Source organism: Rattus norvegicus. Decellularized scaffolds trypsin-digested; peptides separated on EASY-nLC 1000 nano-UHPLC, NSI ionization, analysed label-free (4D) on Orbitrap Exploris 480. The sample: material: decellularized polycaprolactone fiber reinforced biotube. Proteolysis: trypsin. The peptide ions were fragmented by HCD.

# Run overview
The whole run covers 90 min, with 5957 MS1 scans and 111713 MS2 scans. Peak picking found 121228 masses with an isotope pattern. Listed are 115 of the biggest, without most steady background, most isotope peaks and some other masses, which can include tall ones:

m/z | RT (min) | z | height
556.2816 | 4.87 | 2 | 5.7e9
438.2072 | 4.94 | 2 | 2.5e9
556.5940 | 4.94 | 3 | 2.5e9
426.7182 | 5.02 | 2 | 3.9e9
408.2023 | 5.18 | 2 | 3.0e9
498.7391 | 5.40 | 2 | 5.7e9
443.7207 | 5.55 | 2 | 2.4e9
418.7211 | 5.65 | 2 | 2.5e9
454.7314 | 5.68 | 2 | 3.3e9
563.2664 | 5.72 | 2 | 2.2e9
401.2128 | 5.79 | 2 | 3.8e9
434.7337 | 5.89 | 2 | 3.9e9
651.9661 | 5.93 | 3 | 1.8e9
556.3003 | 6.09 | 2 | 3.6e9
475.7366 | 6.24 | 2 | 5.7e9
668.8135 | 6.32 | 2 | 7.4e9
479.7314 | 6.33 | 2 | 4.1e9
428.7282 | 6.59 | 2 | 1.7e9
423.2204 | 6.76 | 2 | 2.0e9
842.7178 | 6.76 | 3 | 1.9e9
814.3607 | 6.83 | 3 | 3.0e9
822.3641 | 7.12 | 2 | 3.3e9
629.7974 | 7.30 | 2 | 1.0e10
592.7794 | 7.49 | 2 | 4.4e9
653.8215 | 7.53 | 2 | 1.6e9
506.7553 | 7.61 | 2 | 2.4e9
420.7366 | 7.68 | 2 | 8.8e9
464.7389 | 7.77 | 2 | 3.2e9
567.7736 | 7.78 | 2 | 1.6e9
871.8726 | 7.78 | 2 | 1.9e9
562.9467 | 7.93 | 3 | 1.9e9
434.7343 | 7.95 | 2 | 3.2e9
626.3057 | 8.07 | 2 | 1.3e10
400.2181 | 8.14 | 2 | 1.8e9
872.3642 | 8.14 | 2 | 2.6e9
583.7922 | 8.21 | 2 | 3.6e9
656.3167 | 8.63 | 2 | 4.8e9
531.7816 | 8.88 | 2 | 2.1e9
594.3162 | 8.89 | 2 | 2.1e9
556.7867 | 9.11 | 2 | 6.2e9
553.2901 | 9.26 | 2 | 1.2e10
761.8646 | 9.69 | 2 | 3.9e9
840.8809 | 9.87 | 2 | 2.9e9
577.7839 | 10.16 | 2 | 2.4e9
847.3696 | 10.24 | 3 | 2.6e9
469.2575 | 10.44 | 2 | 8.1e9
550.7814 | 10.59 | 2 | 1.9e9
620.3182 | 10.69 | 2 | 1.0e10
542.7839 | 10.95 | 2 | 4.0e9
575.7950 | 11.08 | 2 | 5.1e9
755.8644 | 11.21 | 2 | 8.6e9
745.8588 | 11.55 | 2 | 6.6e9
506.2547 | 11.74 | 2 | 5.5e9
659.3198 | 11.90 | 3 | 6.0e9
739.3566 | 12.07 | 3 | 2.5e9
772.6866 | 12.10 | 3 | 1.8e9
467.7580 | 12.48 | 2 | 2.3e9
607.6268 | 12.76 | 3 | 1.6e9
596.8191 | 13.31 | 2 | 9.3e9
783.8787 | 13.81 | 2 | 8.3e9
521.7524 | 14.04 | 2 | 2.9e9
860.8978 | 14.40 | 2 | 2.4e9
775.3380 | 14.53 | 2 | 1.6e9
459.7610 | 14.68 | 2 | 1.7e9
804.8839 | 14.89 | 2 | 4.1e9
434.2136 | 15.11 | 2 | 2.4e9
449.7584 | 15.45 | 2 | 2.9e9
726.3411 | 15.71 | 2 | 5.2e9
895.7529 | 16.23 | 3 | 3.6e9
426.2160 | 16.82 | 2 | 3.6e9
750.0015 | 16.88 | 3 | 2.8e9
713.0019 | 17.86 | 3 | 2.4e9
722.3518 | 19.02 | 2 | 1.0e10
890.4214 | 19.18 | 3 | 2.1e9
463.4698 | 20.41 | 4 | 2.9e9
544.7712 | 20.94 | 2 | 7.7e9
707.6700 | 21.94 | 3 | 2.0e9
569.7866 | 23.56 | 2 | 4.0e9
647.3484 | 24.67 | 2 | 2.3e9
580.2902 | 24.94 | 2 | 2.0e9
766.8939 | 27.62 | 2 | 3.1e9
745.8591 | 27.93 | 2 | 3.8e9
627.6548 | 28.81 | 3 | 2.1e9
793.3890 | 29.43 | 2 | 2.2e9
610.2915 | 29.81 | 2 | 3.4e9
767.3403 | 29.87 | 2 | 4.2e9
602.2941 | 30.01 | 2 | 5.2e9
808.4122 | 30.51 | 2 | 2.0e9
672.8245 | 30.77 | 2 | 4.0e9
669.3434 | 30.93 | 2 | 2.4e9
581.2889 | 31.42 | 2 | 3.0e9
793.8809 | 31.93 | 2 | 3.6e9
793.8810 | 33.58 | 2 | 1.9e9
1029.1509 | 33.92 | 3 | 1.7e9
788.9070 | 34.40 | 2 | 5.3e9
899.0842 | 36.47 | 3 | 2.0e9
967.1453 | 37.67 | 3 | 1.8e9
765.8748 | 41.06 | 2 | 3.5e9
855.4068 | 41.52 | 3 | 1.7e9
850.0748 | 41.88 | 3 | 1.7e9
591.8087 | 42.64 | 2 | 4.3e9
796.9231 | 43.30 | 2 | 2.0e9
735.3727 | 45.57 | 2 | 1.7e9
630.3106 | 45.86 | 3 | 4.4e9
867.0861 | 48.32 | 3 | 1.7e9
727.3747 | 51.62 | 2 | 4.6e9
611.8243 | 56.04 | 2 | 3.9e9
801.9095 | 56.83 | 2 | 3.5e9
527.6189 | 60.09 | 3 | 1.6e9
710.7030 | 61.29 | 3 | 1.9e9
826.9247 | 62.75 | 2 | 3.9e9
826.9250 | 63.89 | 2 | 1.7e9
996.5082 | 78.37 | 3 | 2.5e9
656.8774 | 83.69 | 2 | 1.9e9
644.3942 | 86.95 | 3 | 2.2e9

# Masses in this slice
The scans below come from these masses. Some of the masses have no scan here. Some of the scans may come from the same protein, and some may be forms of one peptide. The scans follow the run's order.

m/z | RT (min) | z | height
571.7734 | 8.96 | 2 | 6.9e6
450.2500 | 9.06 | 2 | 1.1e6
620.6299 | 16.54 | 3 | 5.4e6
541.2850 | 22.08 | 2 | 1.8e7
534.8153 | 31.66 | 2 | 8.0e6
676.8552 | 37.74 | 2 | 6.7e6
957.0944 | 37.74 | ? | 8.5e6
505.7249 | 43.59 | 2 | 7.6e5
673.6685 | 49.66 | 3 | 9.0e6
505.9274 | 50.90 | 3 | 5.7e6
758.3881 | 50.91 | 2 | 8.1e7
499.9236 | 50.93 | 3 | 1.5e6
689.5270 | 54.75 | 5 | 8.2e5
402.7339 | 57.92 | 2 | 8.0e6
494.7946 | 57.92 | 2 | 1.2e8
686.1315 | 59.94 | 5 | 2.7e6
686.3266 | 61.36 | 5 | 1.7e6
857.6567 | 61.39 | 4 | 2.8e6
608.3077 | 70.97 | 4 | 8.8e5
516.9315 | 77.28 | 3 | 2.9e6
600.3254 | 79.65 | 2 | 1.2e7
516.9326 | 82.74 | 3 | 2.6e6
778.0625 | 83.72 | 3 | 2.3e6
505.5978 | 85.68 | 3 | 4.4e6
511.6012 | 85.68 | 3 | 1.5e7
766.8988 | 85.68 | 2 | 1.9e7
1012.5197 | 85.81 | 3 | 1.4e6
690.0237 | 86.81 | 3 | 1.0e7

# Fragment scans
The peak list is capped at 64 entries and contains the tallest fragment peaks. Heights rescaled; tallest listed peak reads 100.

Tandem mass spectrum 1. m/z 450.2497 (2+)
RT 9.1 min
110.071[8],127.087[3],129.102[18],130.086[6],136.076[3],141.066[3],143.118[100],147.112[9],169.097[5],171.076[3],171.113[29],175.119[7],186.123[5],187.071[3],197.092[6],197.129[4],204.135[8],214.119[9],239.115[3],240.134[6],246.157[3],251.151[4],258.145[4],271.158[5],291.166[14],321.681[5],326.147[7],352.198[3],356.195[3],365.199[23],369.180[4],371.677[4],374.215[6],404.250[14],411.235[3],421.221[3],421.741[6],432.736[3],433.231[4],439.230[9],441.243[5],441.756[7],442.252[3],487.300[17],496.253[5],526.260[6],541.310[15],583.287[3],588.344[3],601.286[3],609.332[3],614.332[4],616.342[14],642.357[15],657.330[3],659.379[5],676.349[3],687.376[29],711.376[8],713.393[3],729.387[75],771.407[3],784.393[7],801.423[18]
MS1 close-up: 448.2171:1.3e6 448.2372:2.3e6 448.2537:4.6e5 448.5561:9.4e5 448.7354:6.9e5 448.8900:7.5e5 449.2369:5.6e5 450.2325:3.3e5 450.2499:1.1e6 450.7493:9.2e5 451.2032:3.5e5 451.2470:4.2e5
Peptide call: GLSTHLSGK (0.99)
From: Transforming growth factor-beta-induced protein ig-h3 (Tgfbi, D4A8G5)
What each peak is: y1 at 147.112, y2 at 204.135, y3 at 291.166, y4 at 404.250, y5 at 541.310, y5++ at 271.158, y6 at 642.357, y6++ at 321.681, y7 at 729.387, y7++ at 365.199, y8++ at 421.741, b2 at 171.113, b3 at 258.145, b5 at 496.253, b6 at 609.332, y1-H2O at 129.102, y1-NH3 at 130.086, y2-H2O at 186.123, y7-H2O at 711.376, y7-H2O++ at 356.195, b3-H2O at 240.134, a2 at 143.118, precursor-H2O++ at 441.243, TH internal at 239.115, HL internal at 251.151, STH internal at 326.147, THL internal at 352.198, LSTH internal at 439.230, imm H at 110.071

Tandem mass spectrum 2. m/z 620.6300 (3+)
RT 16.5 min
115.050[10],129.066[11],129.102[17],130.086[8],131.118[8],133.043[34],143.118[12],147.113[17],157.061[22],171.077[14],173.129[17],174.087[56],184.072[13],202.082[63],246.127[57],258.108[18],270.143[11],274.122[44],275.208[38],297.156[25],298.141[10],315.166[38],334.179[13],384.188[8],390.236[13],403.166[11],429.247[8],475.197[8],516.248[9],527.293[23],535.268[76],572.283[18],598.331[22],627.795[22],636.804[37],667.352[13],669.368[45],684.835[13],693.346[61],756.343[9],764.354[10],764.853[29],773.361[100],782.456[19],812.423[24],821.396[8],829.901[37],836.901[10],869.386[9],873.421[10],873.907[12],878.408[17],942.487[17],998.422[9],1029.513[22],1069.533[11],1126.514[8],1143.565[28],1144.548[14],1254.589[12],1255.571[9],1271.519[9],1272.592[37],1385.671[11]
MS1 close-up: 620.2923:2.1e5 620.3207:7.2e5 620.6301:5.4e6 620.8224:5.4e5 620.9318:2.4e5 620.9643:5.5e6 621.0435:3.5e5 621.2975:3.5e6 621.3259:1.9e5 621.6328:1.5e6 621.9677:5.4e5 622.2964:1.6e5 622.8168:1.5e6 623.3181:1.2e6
Peptide call: NSLC[+57.0215]IENSC[+57.0215]IAAHDKK (0.99)
From: Transforming growth factor-beta-induced protein ig-h3 (Tgfbi, D4A8G5)
What each peak is: y1 at 147.113, y2 at 275.208, y3 at 390.236, y4 at 527.293, y5 at 598.331, y6 at 669.368, y7 at 782.456, y8 at 942.487, y9 at 1029.513, y10 at 1143.565, y10++ at 572.283, y11 at 1272.592, y11++ at 636.804, y12++ at 693.346, y13++ at 773.361, y14++ at 829.901, y15++ at 873.421, b2 at 202.082, b3 at 315.166, b4 at 475.197, y1-H2O at 129.102, y1-NH3 at 130.086, y11-H2O at 1254.589, y11-NH3 at 1255.571, y11-H2O++ at 627.795, y12-NH3++ at 684.835, y13-H2O++ at 764.354, y13-NH3++ at 764.853, y14-NH3++ at 821.396, b2-H2O at 184.072, b3-H2O at 297.156, b3-NH3 at 298.141, a2 at 174.087, LC[+57.0215]-CO internal at 246.127, LC[+57.0215] internal at 274.122, C[+57.0215]IE internal at 403.166, LC[+57.0215]IE internal at 516.248, imm C(cam) at 133.043

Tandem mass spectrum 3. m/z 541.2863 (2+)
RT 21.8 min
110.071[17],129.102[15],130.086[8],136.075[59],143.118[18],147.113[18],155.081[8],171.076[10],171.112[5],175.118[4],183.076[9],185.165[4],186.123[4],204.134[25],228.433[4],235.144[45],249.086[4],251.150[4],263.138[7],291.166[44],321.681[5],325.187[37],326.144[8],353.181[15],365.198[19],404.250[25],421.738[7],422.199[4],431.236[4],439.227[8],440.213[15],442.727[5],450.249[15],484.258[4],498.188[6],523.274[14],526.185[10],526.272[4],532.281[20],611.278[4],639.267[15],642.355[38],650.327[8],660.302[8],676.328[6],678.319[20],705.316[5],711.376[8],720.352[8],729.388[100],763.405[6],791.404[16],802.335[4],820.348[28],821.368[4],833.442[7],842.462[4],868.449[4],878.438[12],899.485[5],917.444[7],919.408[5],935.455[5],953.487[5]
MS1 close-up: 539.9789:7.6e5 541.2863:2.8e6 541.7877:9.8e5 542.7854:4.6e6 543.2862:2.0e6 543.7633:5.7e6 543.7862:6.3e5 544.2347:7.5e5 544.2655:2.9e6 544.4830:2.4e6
Relative to scan 1, this peptide measures about 182.07 Da heavier. Recurring here: that scan's y2, y3, y4, y6, y6++, y7, y7++ and y8++. Moved by the same mass: that scan's b2 to 353.181 (b4 here), b3 to 440.213 (b5 here), b5 to 678.319 (b7 here), b6 to 791.404 (b8 here).
Peptide call: [-17.0265]-QAGLSTHLSGK (0.99)
From: Transforming growth factor-beta-induced protein ig-h3 (Tgfbi, D4A8G5)
What each peak is: y1 at 147.113, y2 at 204.134, y3 at 291.166, y4 at 404.250, y6 at 642.355, y6++ at 321.681, y7 at 729.388, y7++ at 365.198, y8++ at 421.738, y9 at 899.485, y9++ at 450.249, b2 at 183.076, b4 at 353.181, b5 at 440.213, b7 at 678.319, b8 at 791.404, b9 at 878.438, b10 at 935.455, y1-H2O at 129.102, y1-NH3 at 130.086, y2-H2O at 186.123, y7-H2O at 711.376, b5-H2O at 422.199, b7-H2O at 660.302, b10-H2O at 917.444, a2 at 155.081, a4 at 325.187, a7 at 650.327, a8 at 763.405, precursor-H2O++ at 532.281, GL-CO internal at 143.118, GL internal at 171.112, HL internal at 251.150, STH internal at 326.144, LSTH internal at 439.227, imm H at 110.071

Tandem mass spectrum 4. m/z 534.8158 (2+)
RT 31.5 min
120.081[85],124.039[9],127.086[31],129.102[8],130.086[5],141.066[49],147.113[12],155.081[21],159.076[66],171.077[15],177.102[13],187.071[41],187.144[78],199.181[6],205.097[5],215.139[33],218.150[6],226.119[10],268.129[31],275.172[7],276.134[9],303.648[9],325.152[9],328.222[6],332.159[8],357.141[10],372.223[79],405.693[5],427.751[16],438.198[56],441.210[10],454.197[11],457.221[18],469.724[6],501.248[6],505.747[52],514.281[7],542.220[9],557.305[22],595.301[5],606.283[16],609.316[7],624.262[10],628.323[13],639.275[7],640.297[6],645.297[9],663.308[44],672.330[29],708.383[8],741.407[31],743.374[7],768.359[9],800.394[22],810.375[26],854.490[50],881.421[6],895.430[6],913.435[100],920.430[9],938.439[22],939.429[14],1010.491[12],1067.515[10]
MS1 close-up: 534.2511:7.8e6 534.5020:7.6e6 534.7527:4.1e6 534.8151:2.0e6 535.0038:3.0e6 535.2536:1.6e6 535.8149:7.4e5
Peptide call: TLLLNHMVK (0.99)
From: Transforming growth factor-beta-induced protein ig-h3 (Tgfbi, D4A8G5)
What each peak is: y1 at 147.113, y4 at 514.281, y5 at 628.323, y6 at 741.407, y7 at 854.490, y7++ at 427.751, b2 at 215.139, b3 at 328.222, y1-H2O at 129.102, y1-NH3 at 130.086, a2 at 187.144

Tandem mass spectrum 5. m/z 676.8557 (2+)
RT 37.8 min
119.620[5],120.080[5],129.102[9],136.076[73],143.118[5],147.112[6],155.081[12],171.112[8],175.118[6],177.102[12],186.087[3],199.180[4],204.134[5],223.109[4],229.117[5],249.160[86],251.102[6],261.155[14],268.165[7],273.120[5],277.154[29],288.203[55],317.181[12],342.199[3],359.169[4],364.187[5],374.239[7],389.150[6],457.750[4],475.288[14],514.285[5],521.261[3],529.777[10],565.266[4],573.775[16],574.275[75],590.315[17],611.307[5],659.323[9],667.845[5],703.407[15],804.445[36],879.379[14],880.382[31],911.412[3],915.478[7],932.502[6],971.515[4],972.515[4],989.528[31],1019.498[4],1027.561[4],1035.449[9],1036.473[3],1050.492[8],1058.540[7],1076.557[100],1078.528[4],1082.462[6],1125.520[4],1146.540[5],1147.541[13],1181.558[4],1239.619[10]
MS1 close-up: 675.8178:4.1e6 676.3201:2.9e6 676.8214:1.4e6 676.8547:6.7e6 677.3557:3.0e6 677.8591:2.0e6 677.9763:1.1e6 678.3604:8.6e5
Peptide call: LYSGQTLDTLGGK (0.99)
From: Transforming growth factor-beta-induced protein ig-h3 (Tgfbi, D4A8G5)
What each peak is: y1 at 147.112, y2 at 204.134, y3 at 261.155, y4 at 374.239, y5 at 475.288, y6 at 590.315, y8 at 804.445, y9 at 932.502, y10 at 989.528, y11 at 1076.557, y12 at 1239.619, b2 at 277.154, b3 at 364.187, y1-H2O at 129.102, y9-NH3 at 915.478, y9-H2O++ at 457.750, y10-H2O at 971.515, y11-H2O at 1058.540, y11-H2O++ at 529.777, y12-H2O++ at 611.307, a2 at 249.160, precursor-H2O++ at 667.845, LG-CO internal at 143.118, LG internal at 171.112, GQ internal at 186.087, YS-CO internal at 223.109, LD internal at 229.117, YS internal at 251.102, SGQ internal at 273.120, imm Y at 136.076, y10-H2O M+1 at 972.515

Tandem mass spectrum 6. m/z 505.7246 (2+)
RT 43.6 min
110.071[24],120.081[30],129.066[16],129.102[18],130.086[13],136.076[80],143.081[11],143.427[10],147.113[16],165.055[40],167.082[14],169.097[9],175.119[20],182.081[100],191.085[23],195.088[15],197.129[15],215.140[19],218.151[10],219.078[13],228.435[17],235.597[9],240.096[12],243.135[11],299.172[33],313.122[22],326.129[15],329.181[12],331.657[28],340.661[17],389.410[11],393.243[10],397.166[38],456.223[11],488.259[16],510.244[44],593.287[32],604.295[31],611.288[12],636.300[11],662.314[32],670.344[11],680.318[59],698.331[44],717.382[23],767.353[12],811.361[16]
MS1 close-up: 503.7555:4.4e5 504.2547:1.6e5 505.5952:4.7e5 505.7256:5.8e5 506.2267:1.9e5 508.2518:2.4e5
Peptide call: HGMALTSMY (0.99)
From: Transforming growth factor-beta-induced protein ig-h3 (Tgfbi, D4A8G5)
What each peak is: y1 at 182.081, y2 at 313.122, b2 at 195.088, b3 at 326.129, b4 at 397.166, b5 at 510.244, b7 at 698.331, b6-H2O at 593.287, b7-H2O at 680.318, b7-H2O++ at 340.661, b8-H2O at 811.361, SM-CO internal at 191.085, LT-H2O internal at 197.129, LT internal at 215.140, SM internal at 219.078, imm H at 110.071, imm Y at 136.076

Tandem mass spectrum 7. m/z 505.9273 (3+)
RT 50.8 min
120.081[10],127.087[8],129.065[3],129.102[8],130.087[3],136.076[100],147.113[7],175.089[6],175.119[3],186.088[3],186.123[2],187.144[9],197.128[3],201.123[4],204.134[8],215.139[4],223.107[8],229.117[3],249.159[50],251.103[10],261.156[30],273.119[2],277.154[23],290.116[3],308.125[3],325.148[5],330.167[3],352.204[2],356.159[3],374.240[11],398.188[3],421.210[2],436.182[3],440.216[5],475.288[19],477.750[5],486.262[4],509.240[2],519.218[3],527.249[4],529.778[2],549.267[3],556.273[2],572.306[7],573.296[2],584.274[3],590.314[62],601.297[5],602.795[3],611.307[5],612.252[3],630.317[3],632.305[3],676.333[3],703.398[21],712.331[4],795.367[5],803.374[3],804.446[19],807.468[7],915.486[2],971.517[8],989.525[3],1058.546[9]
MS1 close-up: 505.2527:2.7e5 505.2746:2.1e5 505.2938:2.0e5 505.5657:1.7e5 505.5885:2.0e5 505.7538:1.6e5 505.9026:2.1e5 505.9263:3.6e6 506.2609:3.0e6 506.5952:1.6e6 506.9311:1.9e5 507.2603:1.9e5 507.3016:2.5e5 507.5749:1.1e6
Against scan 5, this peptide measures about 163.06 Da heavier. Shared peaks include scan 5's y1, y2, y3, y4, y5, y6, y8 and y10. Shifted by that mass: that scan's b2 to 440.216 (b3 here), b3 to 527.249 (b4 here).
Peptide call: YLYSGQTLDTLGGK (0.99)
From: Transforming growth factor-beta-induced protein ig-h3 (Tgfbi, D4A8G5)
What each peak is: y1 at 147.113, y2 at 204.134, y3 at 261.156, y4 at 374.240, y5 at 475.288, y6 at 590.314, y7 at 703.398, y7++ at 352.204, y8 at 804.446, y10 at 989.525, b2 at 277.154, b3 at 440.216, b4 at 527.249, b5 at 584.274, b6 at 712.331, y1-H2O at 129.102, y1-NH3 at 130.087, y2-H2O at 186.123, y6-H2O at 572.306, y9-NH3 at 915.486, y10-H2O at 971.517, y10-H2O++ at 486.262, y11-H2O at 1058.546, y11-H2O++ at 529.778, y12-H2O++ at 611.307, b4-H2O at 509.240, b7-H2O at 795.367, a2 at 249.159, a5 at 556.273, GQ internal at 186.088, TL-CO internal at 187.144, TL-H2O internal at 197.128, LD-CO internal at 201.123, TL internal at 215.139, YS-CO internal at 223.107, LD internal at 229.117, YS internal at 251.103, SGQ internal at 273.119, YSG internal at 308.125, TLD internal at 330.167, LYSG internal at 421.210, YSGQ internal at 436.182, imm Y at 136.076

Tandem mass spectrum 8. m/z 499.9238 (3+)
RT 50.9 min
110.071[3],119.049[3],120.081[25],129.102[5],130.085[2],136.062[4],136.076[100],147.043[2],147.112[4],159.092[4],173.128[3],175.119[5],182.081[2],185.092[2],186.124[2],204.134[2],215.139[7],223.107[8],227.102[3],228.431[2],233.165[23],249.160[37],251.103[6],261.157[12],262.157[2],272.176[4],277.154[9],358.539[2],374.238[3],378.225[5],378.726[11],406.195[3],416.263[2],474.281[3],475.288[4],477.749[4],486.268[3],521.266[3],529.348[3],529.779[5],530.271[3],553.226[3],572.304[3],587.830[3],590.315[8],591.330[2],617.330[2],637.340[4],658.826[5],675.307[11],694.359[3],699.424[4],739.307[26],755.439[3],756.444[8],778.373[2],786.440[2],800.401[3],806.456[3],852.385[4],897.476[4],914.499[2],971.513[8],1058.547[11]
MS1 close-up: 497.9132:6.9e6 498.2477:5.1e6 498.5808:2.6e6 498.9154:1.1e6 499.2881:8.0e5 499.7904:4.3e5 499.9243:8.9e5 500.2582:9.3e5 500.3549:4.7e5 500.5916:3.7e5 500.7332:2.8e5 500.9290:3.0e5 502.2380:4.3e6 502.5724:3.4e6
Against scan 7, this peptide measures about 18.01 Da lighter. Recurring here: scan 7's b2, y1, y2, y3, y4, y5 and y6. Moved by the same mass: scan 7's y8 to 786.440, y10 to 971.513.
Peptide call: YLYSGQT[-18.0106]LDTLGGK (0.85)
From: Transforming growth factor-beta-induced protein ig-h3 (Tgfbi, D4A8G5)
What each peak is: y1 at 147.112, y2 at 204.134, y3 at 261.157, y4 at 374.238, y5 at 475.288, y6 at 590.315, y8 at 786.440, y9 at 914.499, y10 at 971.513, y10++ at 486.268, y11 at 1058.547, y11++ at 529.779, b2 at 277.154, y1-H2O at 129.102, y1-NH3 at 130.085, y2-H2O at 186.124, y6-H2O at 572.304, y9-NH3 at 897.476, y10-NH3++ at 477.749, y11-NH3++ at 521.266, a2 at 249.160, TL internal at 215.139, YS-CO internal at 223.107, YS internal at 251.103, imm Y at 136.076

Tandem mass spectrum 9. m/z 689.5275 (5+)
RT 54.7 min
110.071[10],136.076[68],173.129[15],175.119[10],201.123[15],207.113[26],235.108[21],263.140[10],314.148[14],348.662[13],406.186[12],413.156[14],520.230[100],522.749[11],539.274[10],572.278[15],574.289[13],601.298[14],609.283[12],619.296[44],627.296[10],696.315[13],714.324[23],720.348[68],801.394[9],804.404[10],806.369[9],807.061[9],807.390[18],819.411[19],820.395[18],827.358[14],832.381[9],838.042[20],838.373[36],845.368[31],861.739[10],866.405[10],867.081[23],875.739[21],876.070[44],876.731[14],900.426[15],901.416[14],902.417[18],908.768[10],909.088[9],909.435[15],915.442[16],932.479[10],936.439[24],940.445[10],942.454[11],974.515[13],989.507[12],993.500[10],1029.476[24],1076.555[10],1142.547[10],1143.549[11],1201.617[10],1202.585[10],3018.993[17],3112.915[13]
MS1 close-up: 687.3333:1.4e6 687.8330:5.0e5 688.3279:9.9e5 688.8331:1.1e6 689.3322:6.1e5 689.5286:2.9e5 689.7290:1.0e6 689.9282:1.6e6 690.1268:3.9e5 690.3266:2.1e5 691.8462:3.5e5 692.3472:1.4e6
Peptide call: HGM[+15.9949]ALTSMYQNSNIQIHHYPN[+0.9840]GIVTVNC[+57.0215]AR (0.80)
From: Transforming growth factor-beta-induced protein ig-h3 (Tgfbi, D4A8G5), if the peptide is right
What each peak is: y1 at 175.119, y3 at 406.186, y4 at 520.230, y5 at 619.296, y6 at 720.348, y7 at 819.411, y9 at 989.507, y11 at 1201.617, y11++ at 601.298, y22+++ at 867.081, b4 at 413.156, b6 at 627.296, b6++ at 314.148, b7 at 714.324, b8 at 845.368, b22+++ at 838.042, b23+++ at 875.739, b24+++ at 908.768, b25+++ at 942.454, y7-H2O at 801.394, b6-H2O at 609.283, b7-H2O at 696.315, b7-H2O++ at 348.662, b8-H2O at 827.358, b15-NH3++ at 838.373, VT-CO internal at 173.129, VT internal at 201.123, imm H at 110.071, imm Y at 136.076, b23+++ M+1 at 876.070

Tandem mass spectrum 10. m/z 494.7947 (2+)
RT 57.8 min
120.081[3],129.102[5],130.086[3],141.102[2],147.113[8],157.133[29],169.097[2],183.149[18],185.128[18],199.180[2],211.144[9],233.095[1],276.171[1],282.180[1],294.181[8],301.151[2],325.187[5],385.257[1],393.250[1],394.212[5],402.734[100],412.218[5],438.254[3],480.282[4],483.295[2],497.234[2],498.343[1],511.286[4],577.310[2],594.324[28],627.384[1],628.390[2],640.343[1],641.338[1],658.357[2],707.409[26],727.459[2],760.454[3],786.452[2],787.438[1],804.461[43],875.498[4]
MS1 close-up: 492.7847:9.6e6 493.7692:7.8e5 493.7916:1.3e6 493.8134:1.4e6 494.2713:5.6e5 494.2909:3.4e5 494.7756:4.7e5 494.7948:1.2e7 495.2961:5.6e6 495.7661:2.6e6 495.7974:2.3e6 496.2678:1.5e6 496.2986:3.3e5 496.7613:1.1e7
Peptide call: LAPLNSVFK (0.99)
From: Transforming growth factor-beta-induced protein ig-h3 (Tgfbi, D4A8G5)
What each peak is: y1 at 147.113, y2 at 294.181, y3 at 393.250, y4 at 480.282, y5 at 594.324, y6 at 707.409, y7 at 804.461, y7++ at 402.734, y8 at 875.498, y8++ at 438.254, b2 at 185.128, b3 at 282.180, y1-H2O at 129.102, y1-NH3 at 130.086, y2-H2O at 276.171, y7-H2O at 786.452, y7-NH3 at 787.438, a2 at 157.133, AP-CO internal at 141.102, AP internal at 169.097, PL-CO internal at 183.149, PL internal at 211.144, NSV internal at 301.151, PLN internal at 325.187, PLNS internal at 412.218, PLNSV internal at 511.286, PLNSVF internal at 658.357, imm F at 120.081

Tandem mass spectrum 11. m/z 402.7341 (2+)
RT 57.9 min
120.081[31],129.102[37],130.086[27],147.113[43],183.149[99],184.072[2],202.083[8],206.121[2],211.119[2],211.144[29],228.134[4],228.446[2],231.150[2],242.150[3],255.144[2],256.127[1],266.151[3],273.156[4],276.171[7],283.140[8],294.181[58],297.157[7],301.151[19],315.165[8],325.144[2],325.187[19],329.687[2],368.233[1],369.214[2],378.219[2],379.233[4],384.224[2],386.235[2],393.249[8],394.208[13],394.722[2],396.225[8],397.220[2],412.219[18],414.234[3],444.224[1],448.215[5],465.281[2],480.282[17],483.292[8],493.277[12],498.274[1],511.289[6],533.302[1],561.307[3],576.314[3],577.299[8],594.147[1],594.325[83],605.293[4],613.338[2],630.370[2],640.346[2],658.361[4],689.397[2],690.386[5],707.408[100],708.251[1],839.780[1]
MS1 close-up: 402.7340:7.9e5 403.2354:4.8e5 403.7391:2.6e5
Against scan 10, this peptide measures about 184.12 Da lighter. The two peak together, so the shorter may have broken off the longer in the ion source. The peaks in common include scan 10's y1, y2, y3, y4, y5 and y6.
Peptide call: PLNSVFK (0.99)
From: Transforming growth factor-beta-induced protein ig-h3 (Tgfbi, D4A8G5)
What each peak is: y1 at 147.113, y2 at 294.181, y3 at 393.249, y4 at 480.282, y5 at 594.325, y6 at 707.408, b2 at 211.144, b3 at 325.187, b4 at 412.219, b5 at 511.289, b6 at 658.361, y1-H2O at 129.102, y1-NH3 at 130.086, y2-H2O at 276.171, y5-H2O at 576.314, y5-NH3 at 577.299, y6-H2O at 689.397, y6-NH3 at 690.386, b4-H2O at 394.208, b5-H2O at 493.277, b6-H2O at 640.346, a2 at 183.149, a4 at 384.224, a5 at 483.292, NS-H2O internal at 184.072, NS internal at 202.083, LN internal at 228.134, NSV-H2O internal at 283.140, LNS-H2O internal at 297.157, NSV internal at 301.151, LNS internal at 315.165, LNSV internal at 414.234, imm F at 120.081

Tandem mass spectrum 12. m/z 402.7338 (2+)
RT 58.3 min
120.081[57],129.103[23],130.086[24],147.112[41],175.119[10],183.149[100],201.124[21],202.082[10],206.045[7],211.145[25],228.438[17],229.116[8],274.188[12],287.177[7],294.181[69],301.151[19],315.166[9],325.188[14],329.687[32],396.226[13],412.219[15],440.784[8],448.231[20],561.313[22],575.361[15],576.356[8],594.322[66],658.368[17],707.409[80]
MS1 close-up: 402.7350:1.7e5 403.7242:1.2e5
Same precursor as scan 11 and at about the same time. Shared peaks include scan 11's b2, b3, b4, b6, y1, y2, y5 and y6.
Peptide call: PLNSVFK (0.99)
From: Transforming growth factor-beta-induced protein ig-h3 (Tgfbi, D4A8G5)
What each peak is: y1 at 147.112, y2 at 294.181, y5 at 594.322, y6 at 707.409, b2 at 211.145, b3 at 325.188, b4 at 412.219, b6 at 658.368, y1-H2O at 129.103, y1-NH3 at 130.086, a2 at 183.149, NS internal at 202.082, NSV internal at 301.151, LNS internal at 315.166, imm F at 120.081

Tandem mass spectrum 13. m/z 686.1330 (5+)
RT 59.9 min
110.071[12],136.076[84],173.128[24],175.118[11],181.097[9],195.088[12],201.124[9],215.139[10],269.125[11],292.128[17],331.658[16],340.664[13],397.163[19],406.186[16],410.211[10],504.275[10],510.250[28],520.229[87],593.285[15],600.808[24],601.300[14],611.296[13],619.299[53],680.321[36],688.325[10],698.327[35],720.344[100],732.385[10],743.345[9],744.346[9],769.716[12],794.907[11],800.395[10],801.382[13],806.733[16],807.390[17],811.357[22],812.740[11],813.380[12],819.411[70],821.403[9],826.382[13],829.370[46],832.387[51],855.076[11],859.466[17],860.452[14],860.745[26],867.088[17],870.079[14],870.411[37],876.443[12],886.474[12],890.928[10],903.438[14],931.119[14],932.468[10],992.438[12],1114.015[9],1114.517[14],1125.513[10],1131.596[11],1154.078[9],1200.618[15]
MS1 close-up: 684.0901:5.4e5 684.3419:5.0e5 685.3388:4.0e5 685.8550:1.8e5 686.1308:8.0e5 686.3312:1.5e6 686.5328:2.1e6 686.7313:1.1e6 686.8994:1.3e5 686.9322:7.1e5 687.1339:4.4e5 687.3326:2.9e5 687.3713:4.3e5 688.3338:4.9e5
Relative to scan 6, the neutral mass is about 2416.19 Da heavier. Shared peaks include scan 6's b2, b4, b5 and b7.
Peptide call: HGMALTSMYQNSNIQIHHYPNGIVTVNC[+57.0215]AR (0.99)
From: Transforming growth factor-beta-induced protein ig-h3 (Tgfbi, D4A8G5)
What each peak is: y1 at 175.118, y3 at 406.186, y4 at 520.229, y5 at 619.299, y6 at 720.344, y7 at 819.411, y7++ at 410.211, y11 at 1200.618, y11++ at 600.808, y20++ at 1154.078, y20+++ at 769.716, b2 at 195.088, b4 at 397.163, b5 at 510.250, b6 at 611.296, b7 at 698.327, b8 at 829.370, b9 at 992.438, b19++ at 1114.015, b21+++ at 813.380, b22+++ at 832.387, b23+++ at 870.079, b6-H2O at 593.285, b7-H2O at 680.321, b7-H2O++ at 340.664, b8-H2O at 811.357, VT-CO internal at 173.128, VT internal at 201.124, LT internal at 215.139, PNG internal at 269.125, YQ internal at 292.128, imm H at 110.071, imm Y at 136.076, b23+++ M+1 at 870.411, b19++ M+1 at 1114.517

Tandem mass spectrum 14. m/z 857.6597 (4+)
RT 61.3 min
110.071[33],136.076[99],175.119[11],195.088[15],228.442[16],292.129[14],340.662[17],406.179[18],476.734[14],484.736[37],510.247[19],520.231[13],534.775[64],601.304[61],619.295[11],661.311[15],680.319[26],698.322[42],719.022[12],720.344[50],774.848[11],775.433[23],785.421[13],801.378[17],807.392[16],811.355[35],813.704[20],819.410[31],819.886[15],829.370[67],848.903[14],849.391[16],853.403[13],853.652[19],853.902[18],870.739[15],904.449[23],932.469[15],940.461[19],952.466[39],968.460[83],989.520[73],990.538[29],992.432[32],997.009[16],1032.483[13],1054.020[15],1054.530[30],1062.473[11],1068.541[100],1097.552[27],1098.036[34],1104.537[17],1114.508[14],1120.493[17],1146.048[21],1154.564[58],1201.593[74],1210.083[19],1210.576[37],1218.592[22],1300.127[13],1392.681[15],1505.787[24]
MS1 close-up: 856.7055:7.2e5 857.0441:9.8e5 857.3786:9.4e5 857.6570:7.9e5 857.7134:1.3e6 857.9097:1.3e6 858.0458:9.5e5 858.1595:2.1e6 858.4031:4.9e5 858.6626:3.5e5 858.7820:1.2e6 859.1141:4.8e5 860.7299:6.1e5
Compared with scan 13, the neutral mass is about 0.98 Da heavier. Shared peaks include scan 13's b8, b9, y1, y3, y4, y5, y6 and y7. Shifted by that mass, divided by the ion's charge: that scan's b21+++ to 813.704, y11 to 1201.593, y11++ to 601.304, y20++ to 1154.564.
Peptide call: HGMALTSMYQNSNIQIHHYPN[+0.9840]GIVTVNC[+57.0215]AR (0.99)
From: Transforming growth factor-beta-induced protein ig-h3 (Tgfbi, D4A8G5)
What each peak is: y1 at 175.119, y3 at 406.179, y4 at 520.231, y5 at 619.295, y6 at 720.344, y7 at 819.410, y9 at 989.520, y10 at 1104.537, y11 at 1201.593, y11++ at 601.304, y14++ at 819.886, y16++ at 940.461, y17++ at 997.009, y18++ at 1054.020, y19++ at 1097.552, y20++ at 1154.564, y21++ at 1218.592, y22++ at 1300.127, b2 at 195.088, b5 at 510.247, b7 at 698.322, b8 at 829.370, b9 at 992.432, b10 at 1120.493, b14++ at 774.848, b18++ at 1032.483, b21+++ at 813.704, y20-NH3++ at 1146.048, y21-NH3++ at 1210.083, b7-H2O at 680.319, b7-H2O++ at 340.662, b8-H2O at 811.355, a8 at 801.378, precursor-NH3++++ at 853.403, YQ internal at 292.129, imm H at 110.071, imm Y at 136.076, precursor-NH3++++ M+1 at 853.652, precursor-NH3++++ M+2 at 853.902, y18++ M+1 at 1054.530, y21-NH3++ M+1 at 1210.576

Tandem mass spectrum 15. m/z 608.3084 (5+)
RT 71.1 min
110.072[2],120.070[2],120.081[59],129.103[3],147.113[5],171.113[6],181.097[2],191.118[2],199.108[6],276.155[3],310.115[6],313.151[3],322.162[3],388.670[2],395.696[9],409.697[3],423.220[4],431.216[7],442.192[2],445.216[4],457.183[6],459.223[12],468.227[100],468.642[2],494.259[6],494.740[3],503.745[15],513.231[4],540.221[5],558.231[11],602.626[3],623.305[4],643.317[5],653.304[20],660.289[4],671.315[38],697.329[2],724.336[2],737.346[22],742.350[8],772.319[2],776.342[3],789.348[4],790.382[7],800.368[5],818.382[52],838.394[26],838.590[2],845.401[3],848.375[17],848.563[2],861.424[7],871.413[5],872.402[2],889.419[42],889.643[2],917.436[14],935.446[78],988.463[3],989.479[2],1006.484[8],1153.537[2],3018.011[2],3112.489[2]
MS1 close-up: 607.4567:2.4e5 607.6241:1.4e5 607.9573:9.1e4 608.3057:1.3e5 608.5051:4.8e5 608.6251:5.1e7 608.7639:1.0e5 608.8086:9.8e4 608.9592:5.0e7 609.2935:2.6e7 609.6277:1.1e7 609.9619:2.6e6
Peptide call: AAVAASGLN[+0.9840]TVLEGDGQFTLLAPTNEAFEK isolated at M+2 (0.65); or AAVAASGLNTVLEGDGQ[+0.9840]FTLLAPTNEAFEK isolated at M+2 (0.15); or AAVAASGLNTVLEGDGQFTLLAPTNEAFEK isolated at M+3 (0.05)
Deamidation and a 13C precursor both add about 1 Da.
From: Transforming growth factor-beta-induced protein ig-h3 (Tgfbi, D4A8G5)
What each peak is (first sequence): y1 at 147.113, y2 at 276.155, y3 at 423.220, y4 at 494.259, y5 at 623.305, y6 at 737.346, y7 at 838.394, y8 at 935.446, y8++ at 468.227, y9 at 1006.484, y9++ at 503.745, y1-H2O at 129.103, y8-H2O at 917.436, y8-H2O++ at 459.223, y9-H2O++ at 494.740, AV internal at 171.113, PT-H2O internal at 181.097, PT internal at 199.108, PTN internal at 313.151, PTNE internal at 442.192, PTNEA internal at 513.231, imm F at 120.081

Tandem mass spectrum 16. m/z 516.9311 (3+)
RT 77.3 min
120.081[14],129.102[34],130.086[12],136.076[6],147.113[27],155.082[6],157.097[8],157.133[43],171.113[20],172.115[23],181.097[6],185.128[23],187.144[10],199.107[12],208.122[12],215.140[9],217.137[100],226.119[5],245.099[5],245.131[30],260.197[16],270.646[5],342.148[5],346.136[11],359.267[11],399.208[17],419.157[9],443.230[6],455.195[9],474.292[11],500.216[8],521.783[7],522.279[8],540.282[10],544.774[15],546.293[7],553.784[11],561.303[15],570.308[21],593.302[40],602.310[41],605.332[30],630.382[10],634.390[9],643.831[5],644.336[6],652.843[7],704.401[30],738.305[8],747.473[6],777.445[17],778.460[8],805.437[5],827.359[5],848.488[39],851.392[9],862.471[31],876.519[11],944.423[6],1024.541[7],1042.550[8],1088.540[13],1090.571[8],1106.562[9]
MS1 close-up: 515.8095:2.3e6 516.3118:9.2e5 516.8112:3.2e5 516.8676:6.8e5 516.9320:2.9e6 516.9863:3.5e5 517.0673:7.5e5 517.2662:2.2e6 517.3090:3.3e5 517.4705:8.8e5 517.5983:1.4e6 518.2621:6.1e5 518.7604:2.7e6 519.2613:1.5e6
Peptide call: MLTPPM[+15.9949]GTVMDVLK (0.99)
From: Transforming growth factor-beta-induced protein ig-h3 (Tgfbi, D4A8G5)
What each peak is: y1 at 147.113, y2 at 260.197, y3 at 359.267, y4 at 474.292, y5 at 605.332, y6 at 704.401, y7 at 805.437, y8 at 862.471, y10 at 1106.562, y10++ at 553.784, y11++ at 602.310, y12++ at 652.843, b2 at 245.131, b4 at 443.230, b5 at 540.282, y1-H2O at 129.102, y1-NH3 at 130.086, y10-H2O at 1088.540, y10-CH4SO++ at 521.783, y10-H2O++ at 544.774, y11-CH4SO++ at 570.308, y11-H2O++ at 593.302, y12-H2O++ at 643.831, b5-H2O at 522.279, a2 at 217.137, TP-CO internal at 171.113, TP-H2O internal at 181.097, LT-CO internal at 187.144, TP internal at 199.107, LT internal at 215.140, PPM[+15.9949] internal at 342.148, PPM[+15.9949]GT internal at 500.216, y12-H2O++ M+1 at 644.336

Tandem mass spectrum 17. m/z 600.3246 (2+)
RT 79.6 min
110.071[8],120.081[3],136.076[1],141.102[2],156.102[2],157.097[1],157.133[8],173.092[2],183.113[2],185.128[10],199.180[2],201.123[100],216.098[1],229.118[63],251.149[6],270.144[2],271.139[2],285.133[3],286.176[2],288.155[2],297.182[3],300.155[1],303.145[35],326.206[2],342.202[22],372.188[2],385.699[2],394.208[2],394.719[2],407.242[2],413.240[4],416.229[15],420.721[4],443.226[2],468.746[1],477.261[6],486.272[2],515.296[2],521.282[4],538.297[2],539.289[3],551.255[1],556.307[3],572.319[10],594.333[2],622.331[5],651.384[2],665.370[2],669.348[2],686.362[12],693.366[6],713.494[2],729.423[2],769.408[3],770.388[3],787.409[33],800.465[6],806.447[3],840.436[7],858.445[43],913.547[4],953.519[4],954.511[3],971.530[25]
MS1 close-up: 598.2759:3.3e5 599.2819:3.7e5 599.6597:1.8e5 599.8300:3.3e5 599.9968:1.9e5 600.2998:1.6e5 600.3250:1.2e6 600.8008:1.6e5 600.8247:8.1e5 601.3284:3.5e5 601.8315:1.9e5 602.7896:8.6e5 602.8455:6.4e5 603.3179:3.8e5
Peptide call: DILATNGVIHF (0.99)
From: Transforming growth factor-beta-induced protein ig-h3 (Tgfbi, D4A8G5)
What each peak is: y2 at 303.145, y3 at 416.229, y4 at 515.296, y5 at 572.319, y6 at 686.362, y7 at 787.409, y7++ at 394.208, y8 at 858.445, y9 at 971.530, y9++ at 486.272, b2 at 229.118, b3 at 342.202, b4 at 413.240, y2-H2O at 285.133, y7-NH3 at 770.388, y7-NH3++ at 385.699, y8-H2O at 840.436, y8-H2O++ at 420.721, y9-H2O at 953.519, y9-NH3 at 954.511, y9-H2O++ at 477.261, a2 at 201.123, GV internal at 157.097, LA-CO internal at 157.133, AT internal at 173.092, LA internal at 185.128, TN internal at 216.098, IH internal at 251.149, NGV internal at 271.139, LAT internal at 286.176, TNGV internal at 372.188, GVIH internal at 407.242, imm H at 110.071, imm F at 120.081

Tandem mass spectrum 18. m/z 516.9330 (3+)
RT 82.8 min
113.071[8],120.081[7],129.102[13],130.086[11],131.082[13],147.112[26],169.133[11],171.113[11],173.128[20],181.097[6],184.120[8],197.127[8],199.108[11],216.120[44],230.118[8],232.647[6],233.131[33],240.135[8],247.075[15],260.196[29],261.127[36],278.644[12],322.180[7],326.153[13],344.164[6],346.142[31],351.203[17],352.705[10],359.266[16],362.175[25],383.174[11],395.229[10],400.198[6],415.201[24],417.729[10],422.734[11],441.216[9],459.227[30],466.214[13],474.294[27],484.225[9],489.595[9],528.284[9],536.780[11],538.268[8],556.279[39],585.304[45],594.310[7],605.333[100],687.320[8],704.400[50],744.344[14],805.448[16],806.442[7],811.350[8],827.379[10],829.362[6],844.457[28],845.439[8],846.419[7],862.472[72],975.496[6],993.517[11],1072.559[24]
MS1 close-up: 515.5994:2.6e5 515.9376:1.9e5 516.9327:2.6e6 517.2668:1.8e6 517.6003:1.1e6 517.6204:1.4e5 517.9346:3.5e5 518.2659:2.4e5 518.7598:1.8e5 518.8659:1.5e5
The same precursor as scan 16, but 5 min later. A modification may sit on another residue here, which would move the fragments between the two sites. Recurring here: that scan's y1, y2, y3, y4, y5, y6, y7 and y8.
Peptide call: M[+15.9949]LTPPMGTVMDVLK (0.99)
From: Transforming growth factor-beta-induced protein ig-h3 (Tgfbi, D4A8G5)
What each peak is: y1 at 147.112, y2 at 260.196, y3 at 359.266, y4 at 474.294, y5 at 605.333, y6 at 704.400, y6++ at 352.705, y7 at 805.448, y8 at 862.472, y9 at 993.517, y11++ at 594.310, b2 at 261.127, b3 at 362.175, b4 at 459.227, b5 at 556.279, b6 at 687.320, b7 at 744.344, y1-H2O at 129.102, y1-NH3 at 130.086, y8-H2O at 844.457, y8-NH3 at 845.439, y8-H2O++ at 422.734, y9-H2O at 975.496, y10-H2O at 1072.559, y10-H2O++ at 536.780, y11-H2O++ at 585.304, b2-CH4SO at 197.127, b3-H2O at 344.164, b4-CH4SO at 395.229, b4-H2O at 441.216, b5-H2O at 538.268, b8-H2O at 827.379, a2 at 233.131, a5 at 528.284, TP-CO internal at 171.113, TP-H2O internal at 181.097, TP internal at 199.108, MD internal at 247.075, PPM internal at 326.153, VMD internal at 346.142, PPMG internal at 383.174, PPMGT internal at 484.225

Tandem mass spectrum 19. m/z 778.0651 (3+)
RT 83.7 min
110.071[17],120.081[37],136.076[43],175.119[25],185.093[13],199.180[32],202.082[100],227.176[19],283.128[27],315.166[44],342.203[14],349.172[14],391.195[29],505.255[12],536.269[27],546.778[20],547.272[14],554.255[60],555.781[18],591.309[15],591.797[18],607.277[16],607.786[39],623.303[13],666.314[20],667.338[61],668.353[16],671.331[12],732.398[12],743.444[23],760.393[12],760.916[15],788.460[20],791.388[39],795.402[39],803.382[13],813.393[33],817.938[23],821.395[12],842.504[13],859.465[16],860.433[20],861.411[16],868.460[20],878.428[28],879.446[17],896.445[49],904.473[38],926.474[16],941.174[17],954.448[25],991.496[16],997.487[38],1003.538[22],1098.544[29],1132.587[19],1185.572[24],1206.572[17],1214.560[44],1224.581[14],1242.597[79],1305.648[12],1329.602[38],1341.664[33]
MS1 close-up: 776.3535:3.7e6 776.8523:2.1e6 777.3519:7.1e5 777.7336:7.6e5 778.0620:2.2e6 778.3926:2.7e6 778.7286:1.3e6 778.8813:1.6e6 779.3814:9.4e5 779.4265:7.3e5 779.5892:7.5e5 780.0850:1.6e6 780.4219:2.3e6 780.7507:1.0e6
Peptide call: SNLYETLGIVGSTTTQLYTDR (0.90)
From: Transforming growth factor-beta-induced protein ig-h3 (Tgfbi, D4A8G5)
What each peak is: y1 at 175.119, y3 at 391.195, y4 at 554.255, y5 at 667.338, y6 at 795.402, y7 at 896.445, y8 at 997.487, y9 at 1098.544, y10 at 1185.572, y11 at 1242.597, y12 at 1341.664, y12++ at 671.331, b2 at 202.082, b3 at 315.166, b5 at 607.277, b7 at 821.395, b8 at 878.428, b9 at 991.496, y11-H2O at 1224.581, b7-H2O at 803.382, b8-NH3 at 861.411, imm Y at 136.076

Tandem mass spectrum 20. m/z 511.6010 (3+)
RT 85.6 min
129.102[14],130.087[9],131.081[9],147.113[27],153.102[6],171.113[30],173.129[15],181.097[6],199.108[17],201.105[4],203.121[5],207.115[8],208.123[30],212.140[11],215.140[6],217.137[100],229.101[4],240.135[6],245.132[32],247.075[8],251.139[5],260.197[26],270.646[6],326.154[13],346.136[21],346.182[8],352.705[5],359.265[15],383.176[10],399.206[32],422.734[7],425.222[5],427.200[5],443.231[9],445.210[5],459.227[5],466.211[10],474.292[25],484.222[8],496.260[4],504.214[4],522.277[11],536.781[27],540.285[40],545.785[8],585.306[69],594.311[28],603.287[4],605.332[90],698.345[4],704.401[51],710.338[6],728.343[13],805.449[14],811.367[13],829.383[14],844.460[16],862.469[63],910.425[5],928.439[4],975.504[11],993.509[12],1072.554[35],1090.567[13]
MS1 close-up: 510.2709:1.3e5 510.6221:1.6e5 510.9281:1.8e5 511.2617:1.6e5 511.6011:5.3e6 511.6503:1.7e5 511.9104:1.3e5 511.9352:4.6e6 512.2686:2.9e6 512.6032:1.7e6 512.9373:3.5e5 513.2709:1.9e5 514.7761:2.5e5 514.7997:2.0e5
Compared with scan 16, the neutral mass is about 15.99 Da lighter. Shared peaks include that scan's y1, y2, y3, y4, y5, y6, y7 and y8. Shifted by that mass, divided by the ion's charge: that scan's y10 to 1090.567, y10++ to 545.785, y11++ to 594.311.
Peptide call: MLTPPMGTVMDVLK (0.99)
From: Transforming growth factor-beta-induced protein ig-h3 (Tgfbi, D4A8G5)
What each peak is: y1 at 147.113, y2 at 260.197, y3 at 359.265, y4 at 474.292, y5 at 605.332, y6 at 704.401, y6++ at 352.705, y7 at 805.449, y8 at 862.469, y9 at 993.509, y10 at 1090.567, y10++ at 545.785, y11++ at 594.311, b2 at 245.132, b3 at 346.182, b4 at 443.231, b5 at 540.285, b7 at 728.343, y1-H2O at 129.102, y1-NH3 at 130.087, y8-H2O at 844.460, y8-H2O++ at 422.734, y9-H2O at 975.504, y10-H2O at 1072.554, y10-H2O++ at 536.781, y11-H2O++ at 585.306, b4-H2O at 425.222, b5-H2O at 522.277, b7-H2O at 710.338, a2 at 217.137, TP-CO internal at 171.113, TP-H2O internal at 181.097, TP internal at 199.108, PM-CO internal at 201.105, LT internal at 215.140, PM internal at 229.101, MD internal at 247.075, PPM internal at 326.154, PPMG internal at 383.176, TPPM internal at 427.200, VMDV internal at 445.210, MDVL internal at 459.227, PPMGT internal at 484.222

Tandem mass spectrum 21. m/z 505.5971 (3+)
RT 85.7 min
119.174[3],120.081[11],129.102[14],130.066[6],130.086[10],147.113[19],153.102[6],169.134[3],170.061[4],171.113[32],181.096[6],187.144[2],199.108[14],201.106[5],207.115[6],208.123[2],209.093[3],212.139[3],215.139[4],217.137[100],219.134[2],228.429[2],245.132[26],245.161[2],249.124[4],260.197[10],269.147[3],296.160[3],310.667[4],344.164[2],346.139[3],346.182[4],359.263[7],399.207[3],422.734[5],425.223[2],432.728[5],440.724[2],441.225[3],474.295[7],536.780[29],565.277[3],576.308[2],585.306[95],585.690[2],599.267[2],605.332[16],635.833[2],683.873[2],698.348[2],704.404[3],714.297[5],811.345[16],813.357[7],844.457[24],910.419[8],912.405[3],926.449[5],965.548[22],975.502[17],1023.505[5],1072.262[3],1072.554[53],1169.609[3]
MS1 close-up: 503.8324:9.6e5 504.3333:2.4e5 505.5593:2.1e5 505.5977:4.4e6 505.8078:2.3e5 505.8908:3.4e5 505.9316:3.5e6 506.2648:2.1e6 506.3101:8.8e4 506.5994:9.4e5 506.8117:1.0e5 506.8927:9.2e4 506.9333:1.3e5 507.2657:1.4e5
Against scan 20, this peptide measures about 18.01 Da lighter. Recurring here: that scan's b2, b3, y1, y2, y3, y4, y5 and y6. Shifted by that mass, divided by the ion's charge: scan 20's y8 to 844.457, y9 to 975.502, y10 to 1072.554, y10++ to 536.780, y11++ to 585.306.
Peptide call: MLTPPMGT[-18.0106]VMDVLK (0.90)
From: Transforming growth factor-beta-induced protein ig-h3 (Tgfbi, D4A8G5)
What each peak is: y1 at 147.113, y2 at 260.197, y3 at 359.263, y4 at 474.295, y5 at 605.332, y6 at 704.404, y8 at 844.457, y8++ at 422.734, y9 at 975.502, y10 at 1072.554, y10++ at 536.780, y11 at 1169.609, y11++ at 585.306, y12++ at 635.833, b2 at 245.132, b3 at 346.182, y1-H2O at 129.102, y1-NH3 at 130.086, y11-H2O++ at 576.308, b4-H2O at 425.223, a2 at 217.137, TP-CO internal at 171.113, TP-H2O internal at 181.096, LT-CO internal at 187.144, TP internal at 199.108, LT internal at 215.139, TPP internal at 296.160, PPMGT[-18.0106]V internal at 565.277, PMGT[-18.0106]VM internal at 599.267

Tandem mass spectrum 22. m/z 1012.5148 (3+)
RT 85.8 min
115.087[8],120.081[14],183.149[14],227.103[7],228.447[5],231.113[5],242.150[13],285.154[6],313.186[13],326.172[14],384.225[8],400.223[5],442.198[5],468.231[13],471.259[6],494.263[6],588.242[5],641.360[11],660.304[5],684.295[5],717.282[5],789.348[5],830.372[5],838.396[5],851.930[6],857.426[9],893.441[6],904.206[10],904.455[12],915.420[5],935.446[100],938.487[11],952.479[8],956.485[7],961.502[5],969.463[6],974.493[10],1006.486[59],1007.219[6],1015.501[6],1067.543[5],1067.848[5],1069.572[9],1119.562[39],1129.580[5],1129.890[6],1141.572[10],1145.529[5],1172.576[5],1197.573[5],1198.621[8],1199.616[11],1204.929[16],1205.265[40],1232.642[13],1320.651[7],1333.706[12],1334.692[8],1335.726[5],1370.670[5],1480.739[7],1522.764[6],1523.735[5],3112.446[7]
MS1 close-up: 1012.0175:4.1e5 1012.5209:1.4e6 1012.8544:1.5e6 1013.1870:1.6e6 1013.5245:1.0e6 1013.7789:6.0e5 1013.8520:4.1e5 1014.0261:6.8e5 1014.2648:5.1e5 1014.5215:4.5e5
Peptide call: AAVAASGLN[+0.9840]TVLEGDGQFTLLAPTNEAFEK (0.95)
From: Transforming growth factor-beta-induced protein ig-h3 (Tgfbi, D4A8G5)
What each peak is: y4 at 494.263, y7 at 838.396, y8 at 935.446, y8++ at 468.231, y9 at 1006.486, y10 at 1119.562, y11 at 1232.642, y12 at 1333.706, y13 at 1480.739, b3 at 242.150, b4 at 313.186, b5 at 384.225, b6 at 471.259, b8 at 641.360, b10 at 857.426, b12 at 1069.572, b13 at 1198.621, b15 at 1370.670, b11-H2O at 938.487, a2 at 115.087, imm F at 120.081, b13 M+1 at 1199.616

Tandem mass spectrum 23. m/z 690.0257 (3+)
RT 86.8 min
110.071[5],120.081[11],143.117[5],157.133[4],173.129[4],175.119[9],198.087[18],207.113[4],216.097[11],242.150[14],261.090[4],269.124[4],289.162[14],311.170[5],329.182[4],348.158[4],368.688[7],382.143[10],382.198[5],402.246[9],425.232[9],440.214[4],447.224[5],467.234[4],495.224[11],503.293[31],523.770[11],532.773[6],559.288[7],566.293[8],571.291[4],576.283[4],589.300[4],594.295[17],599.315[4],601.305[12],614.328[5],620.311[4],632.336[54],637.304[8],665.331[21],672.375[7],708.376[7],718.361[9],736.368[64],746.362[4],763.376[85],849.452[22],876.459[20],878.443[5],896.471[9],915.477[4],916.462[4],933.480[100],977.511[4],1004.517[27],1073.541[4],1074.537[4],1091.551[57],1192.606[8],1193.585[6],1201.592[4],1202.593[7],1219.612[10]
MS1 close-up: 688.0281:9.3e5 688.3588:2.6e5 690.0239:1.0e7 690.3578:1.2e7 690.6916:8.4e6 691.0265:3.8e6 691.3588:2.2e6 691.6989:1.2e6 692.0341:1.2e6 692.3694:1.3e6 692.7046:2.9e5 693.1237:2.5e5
Peptide call: FSM[+15.9949]LVAAIQSAGLMETLNR (0.99)
From: Transforming growth factor-beta-induced protein ig-h3 (Tgfbi, D4A8G5)
What each peak is: y1 at 175.119, y2 at 289.162, y3 at 402.246, y4 at 503.293, y5 at 632.336, y6 at 763.376, y7 at 876.459, y8 at 933.480, y9 at 1004.517, y10 at 1091.551, y11 at 1219.612, b3 at 382.143, b4 at 495.224, b5 at 594.295, b6 at 665.331, b7 at 736.368, b8 at 849.452, b9 at 977.511, b12 at 1192.606, y5-H2O at 614.328, y8-H2O at 915.477, y8-NH3 at 916.462, y10-H2O at 1073.541, y11-H2O at 1201.592, y11-NH3 at 1202.593, y11-H2O++ at 601.305, b5-H2O at 576.283, b7-CH4SO at 672.375, b7-H2O at 718.361, a2 at 207.113, a4 at 467.234, a7 at 708.376, QS-H2O internal at 198.087, QS internal at 216.097, IQ internal at 242.150, ME internal at 261.090, IQS-H2O internal at 311.170, IQS internal at 329.182, SM[+15.9949]L internal at 348.158, SM[+15.9949]LV internal at 447.224, imm F at 120.081, y10-H2O M+1 at 1074.537

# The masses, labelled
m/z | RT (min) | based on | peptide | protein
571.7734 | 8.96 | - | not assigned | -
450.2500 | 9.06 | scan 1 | GLSTHLSGK | Tgfbi
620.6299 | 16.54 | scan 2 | NSLC[+57.0215]IENSC[+57.0215]IAAHDKK | Tgfbi
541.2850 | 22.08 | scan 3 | [-17.0265]-QAGLSTHLSGK | Tgfbi
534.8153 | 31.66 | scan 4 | TLLLNHMVK | Tgfbi
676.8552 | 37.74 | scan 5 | LYSGQTLDTLGGK | Tgfbi
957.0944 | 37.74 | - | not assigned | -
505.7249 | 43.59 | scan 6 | HGMALTSMY | Tgfbi
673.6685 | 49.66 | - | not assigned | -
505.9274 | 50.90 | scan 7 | YLYSGQTLDTLGGK | Tgfbi
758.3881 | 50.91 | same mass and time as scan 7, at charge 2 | YLYSGQTLDTLGGK | Tgfbi
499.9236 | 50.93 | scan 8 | YLYSGQT[-18.0106]LDTLGGK | Tgfbi
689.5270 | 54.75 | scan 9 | HGM[+15.9949]ALTSMYQNSNIQIHHYPN[+0.9840]GIVTVNC[+57.0215]AR (uncertain) | Tgfbi, if the peptide is right
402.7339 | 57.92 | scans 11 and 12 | PLNSVFK | Tgfbi
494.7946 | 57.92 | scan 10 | LAPLNSVFK | Tgfbi
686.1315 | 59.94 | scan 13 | HGMALTSMYQNSNIQIHHYPNGIVTVNC[+57.0215]AR | Tgfbi
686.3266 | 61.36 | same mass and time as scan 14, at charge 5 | HGMALTSMYQNSNIQIHHYPN[+0.9840]GIVTVNC[+57.0215]AR | Tgfbi
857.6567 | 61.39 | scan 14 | HGMALTSMYQNSNIQIHHYPN[+0.9840]GIVTVNC[+57.0215]AR | Tgfbi
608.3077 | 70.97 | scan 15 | AAVAASGLN[+0.9840]TVLEGDGQFTLLAPTNEAFEK isolated at M+2 (uncertain) | Tgfbi
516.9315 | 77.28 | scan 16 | MLTPPM[+15.9949]GTVMDVLK | Tgfbi
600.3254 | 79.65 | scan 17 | DILATNGVIHF | Tgfbi
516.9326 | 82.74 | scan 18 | M[+15.9949]LTPPMGTVMDVLK | Tgfbi
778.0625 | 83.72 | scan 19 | SNLYETLGIVGSTTTQLYTDR | Tgfbi
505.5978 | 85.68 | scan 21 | MLTPPMGT[-18.0106]VMDVLK | Tgfbi
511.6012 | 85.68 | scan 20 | MLTPPMGTVMDVLK | Tgfbi
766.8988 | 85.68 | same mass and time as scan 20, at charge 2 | MLTPPMGTVMDVLK | Tgfbi
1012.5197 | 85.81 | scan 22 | AAVAASGLN[+0.9840]TVLEGDGQFTLLAPTNEAFEK | Tgfbi
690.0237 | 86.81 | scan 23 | FSM[+15.9949]LVAAIQSAGLMETLNR | Tgfbi

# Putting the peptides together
- Scans 1, 2, 3, 4, 5, 6, 7, 8, 10, 11, 12, 13, 14, 15, 16, 17, 18, 19, 20, 21, 22 and 23: 15 peptides of Transforming growth factor-beta-induced protein ig-h3 (Tgfbi, D4A8G5). These scans cover residues 104-124, 187-216, 258-287, 356-366, 397-407, 413-421, 433-441, 448-461, 470-485, 497-510 and 515-533 of its 685 residues. Scan 9 may belong here too.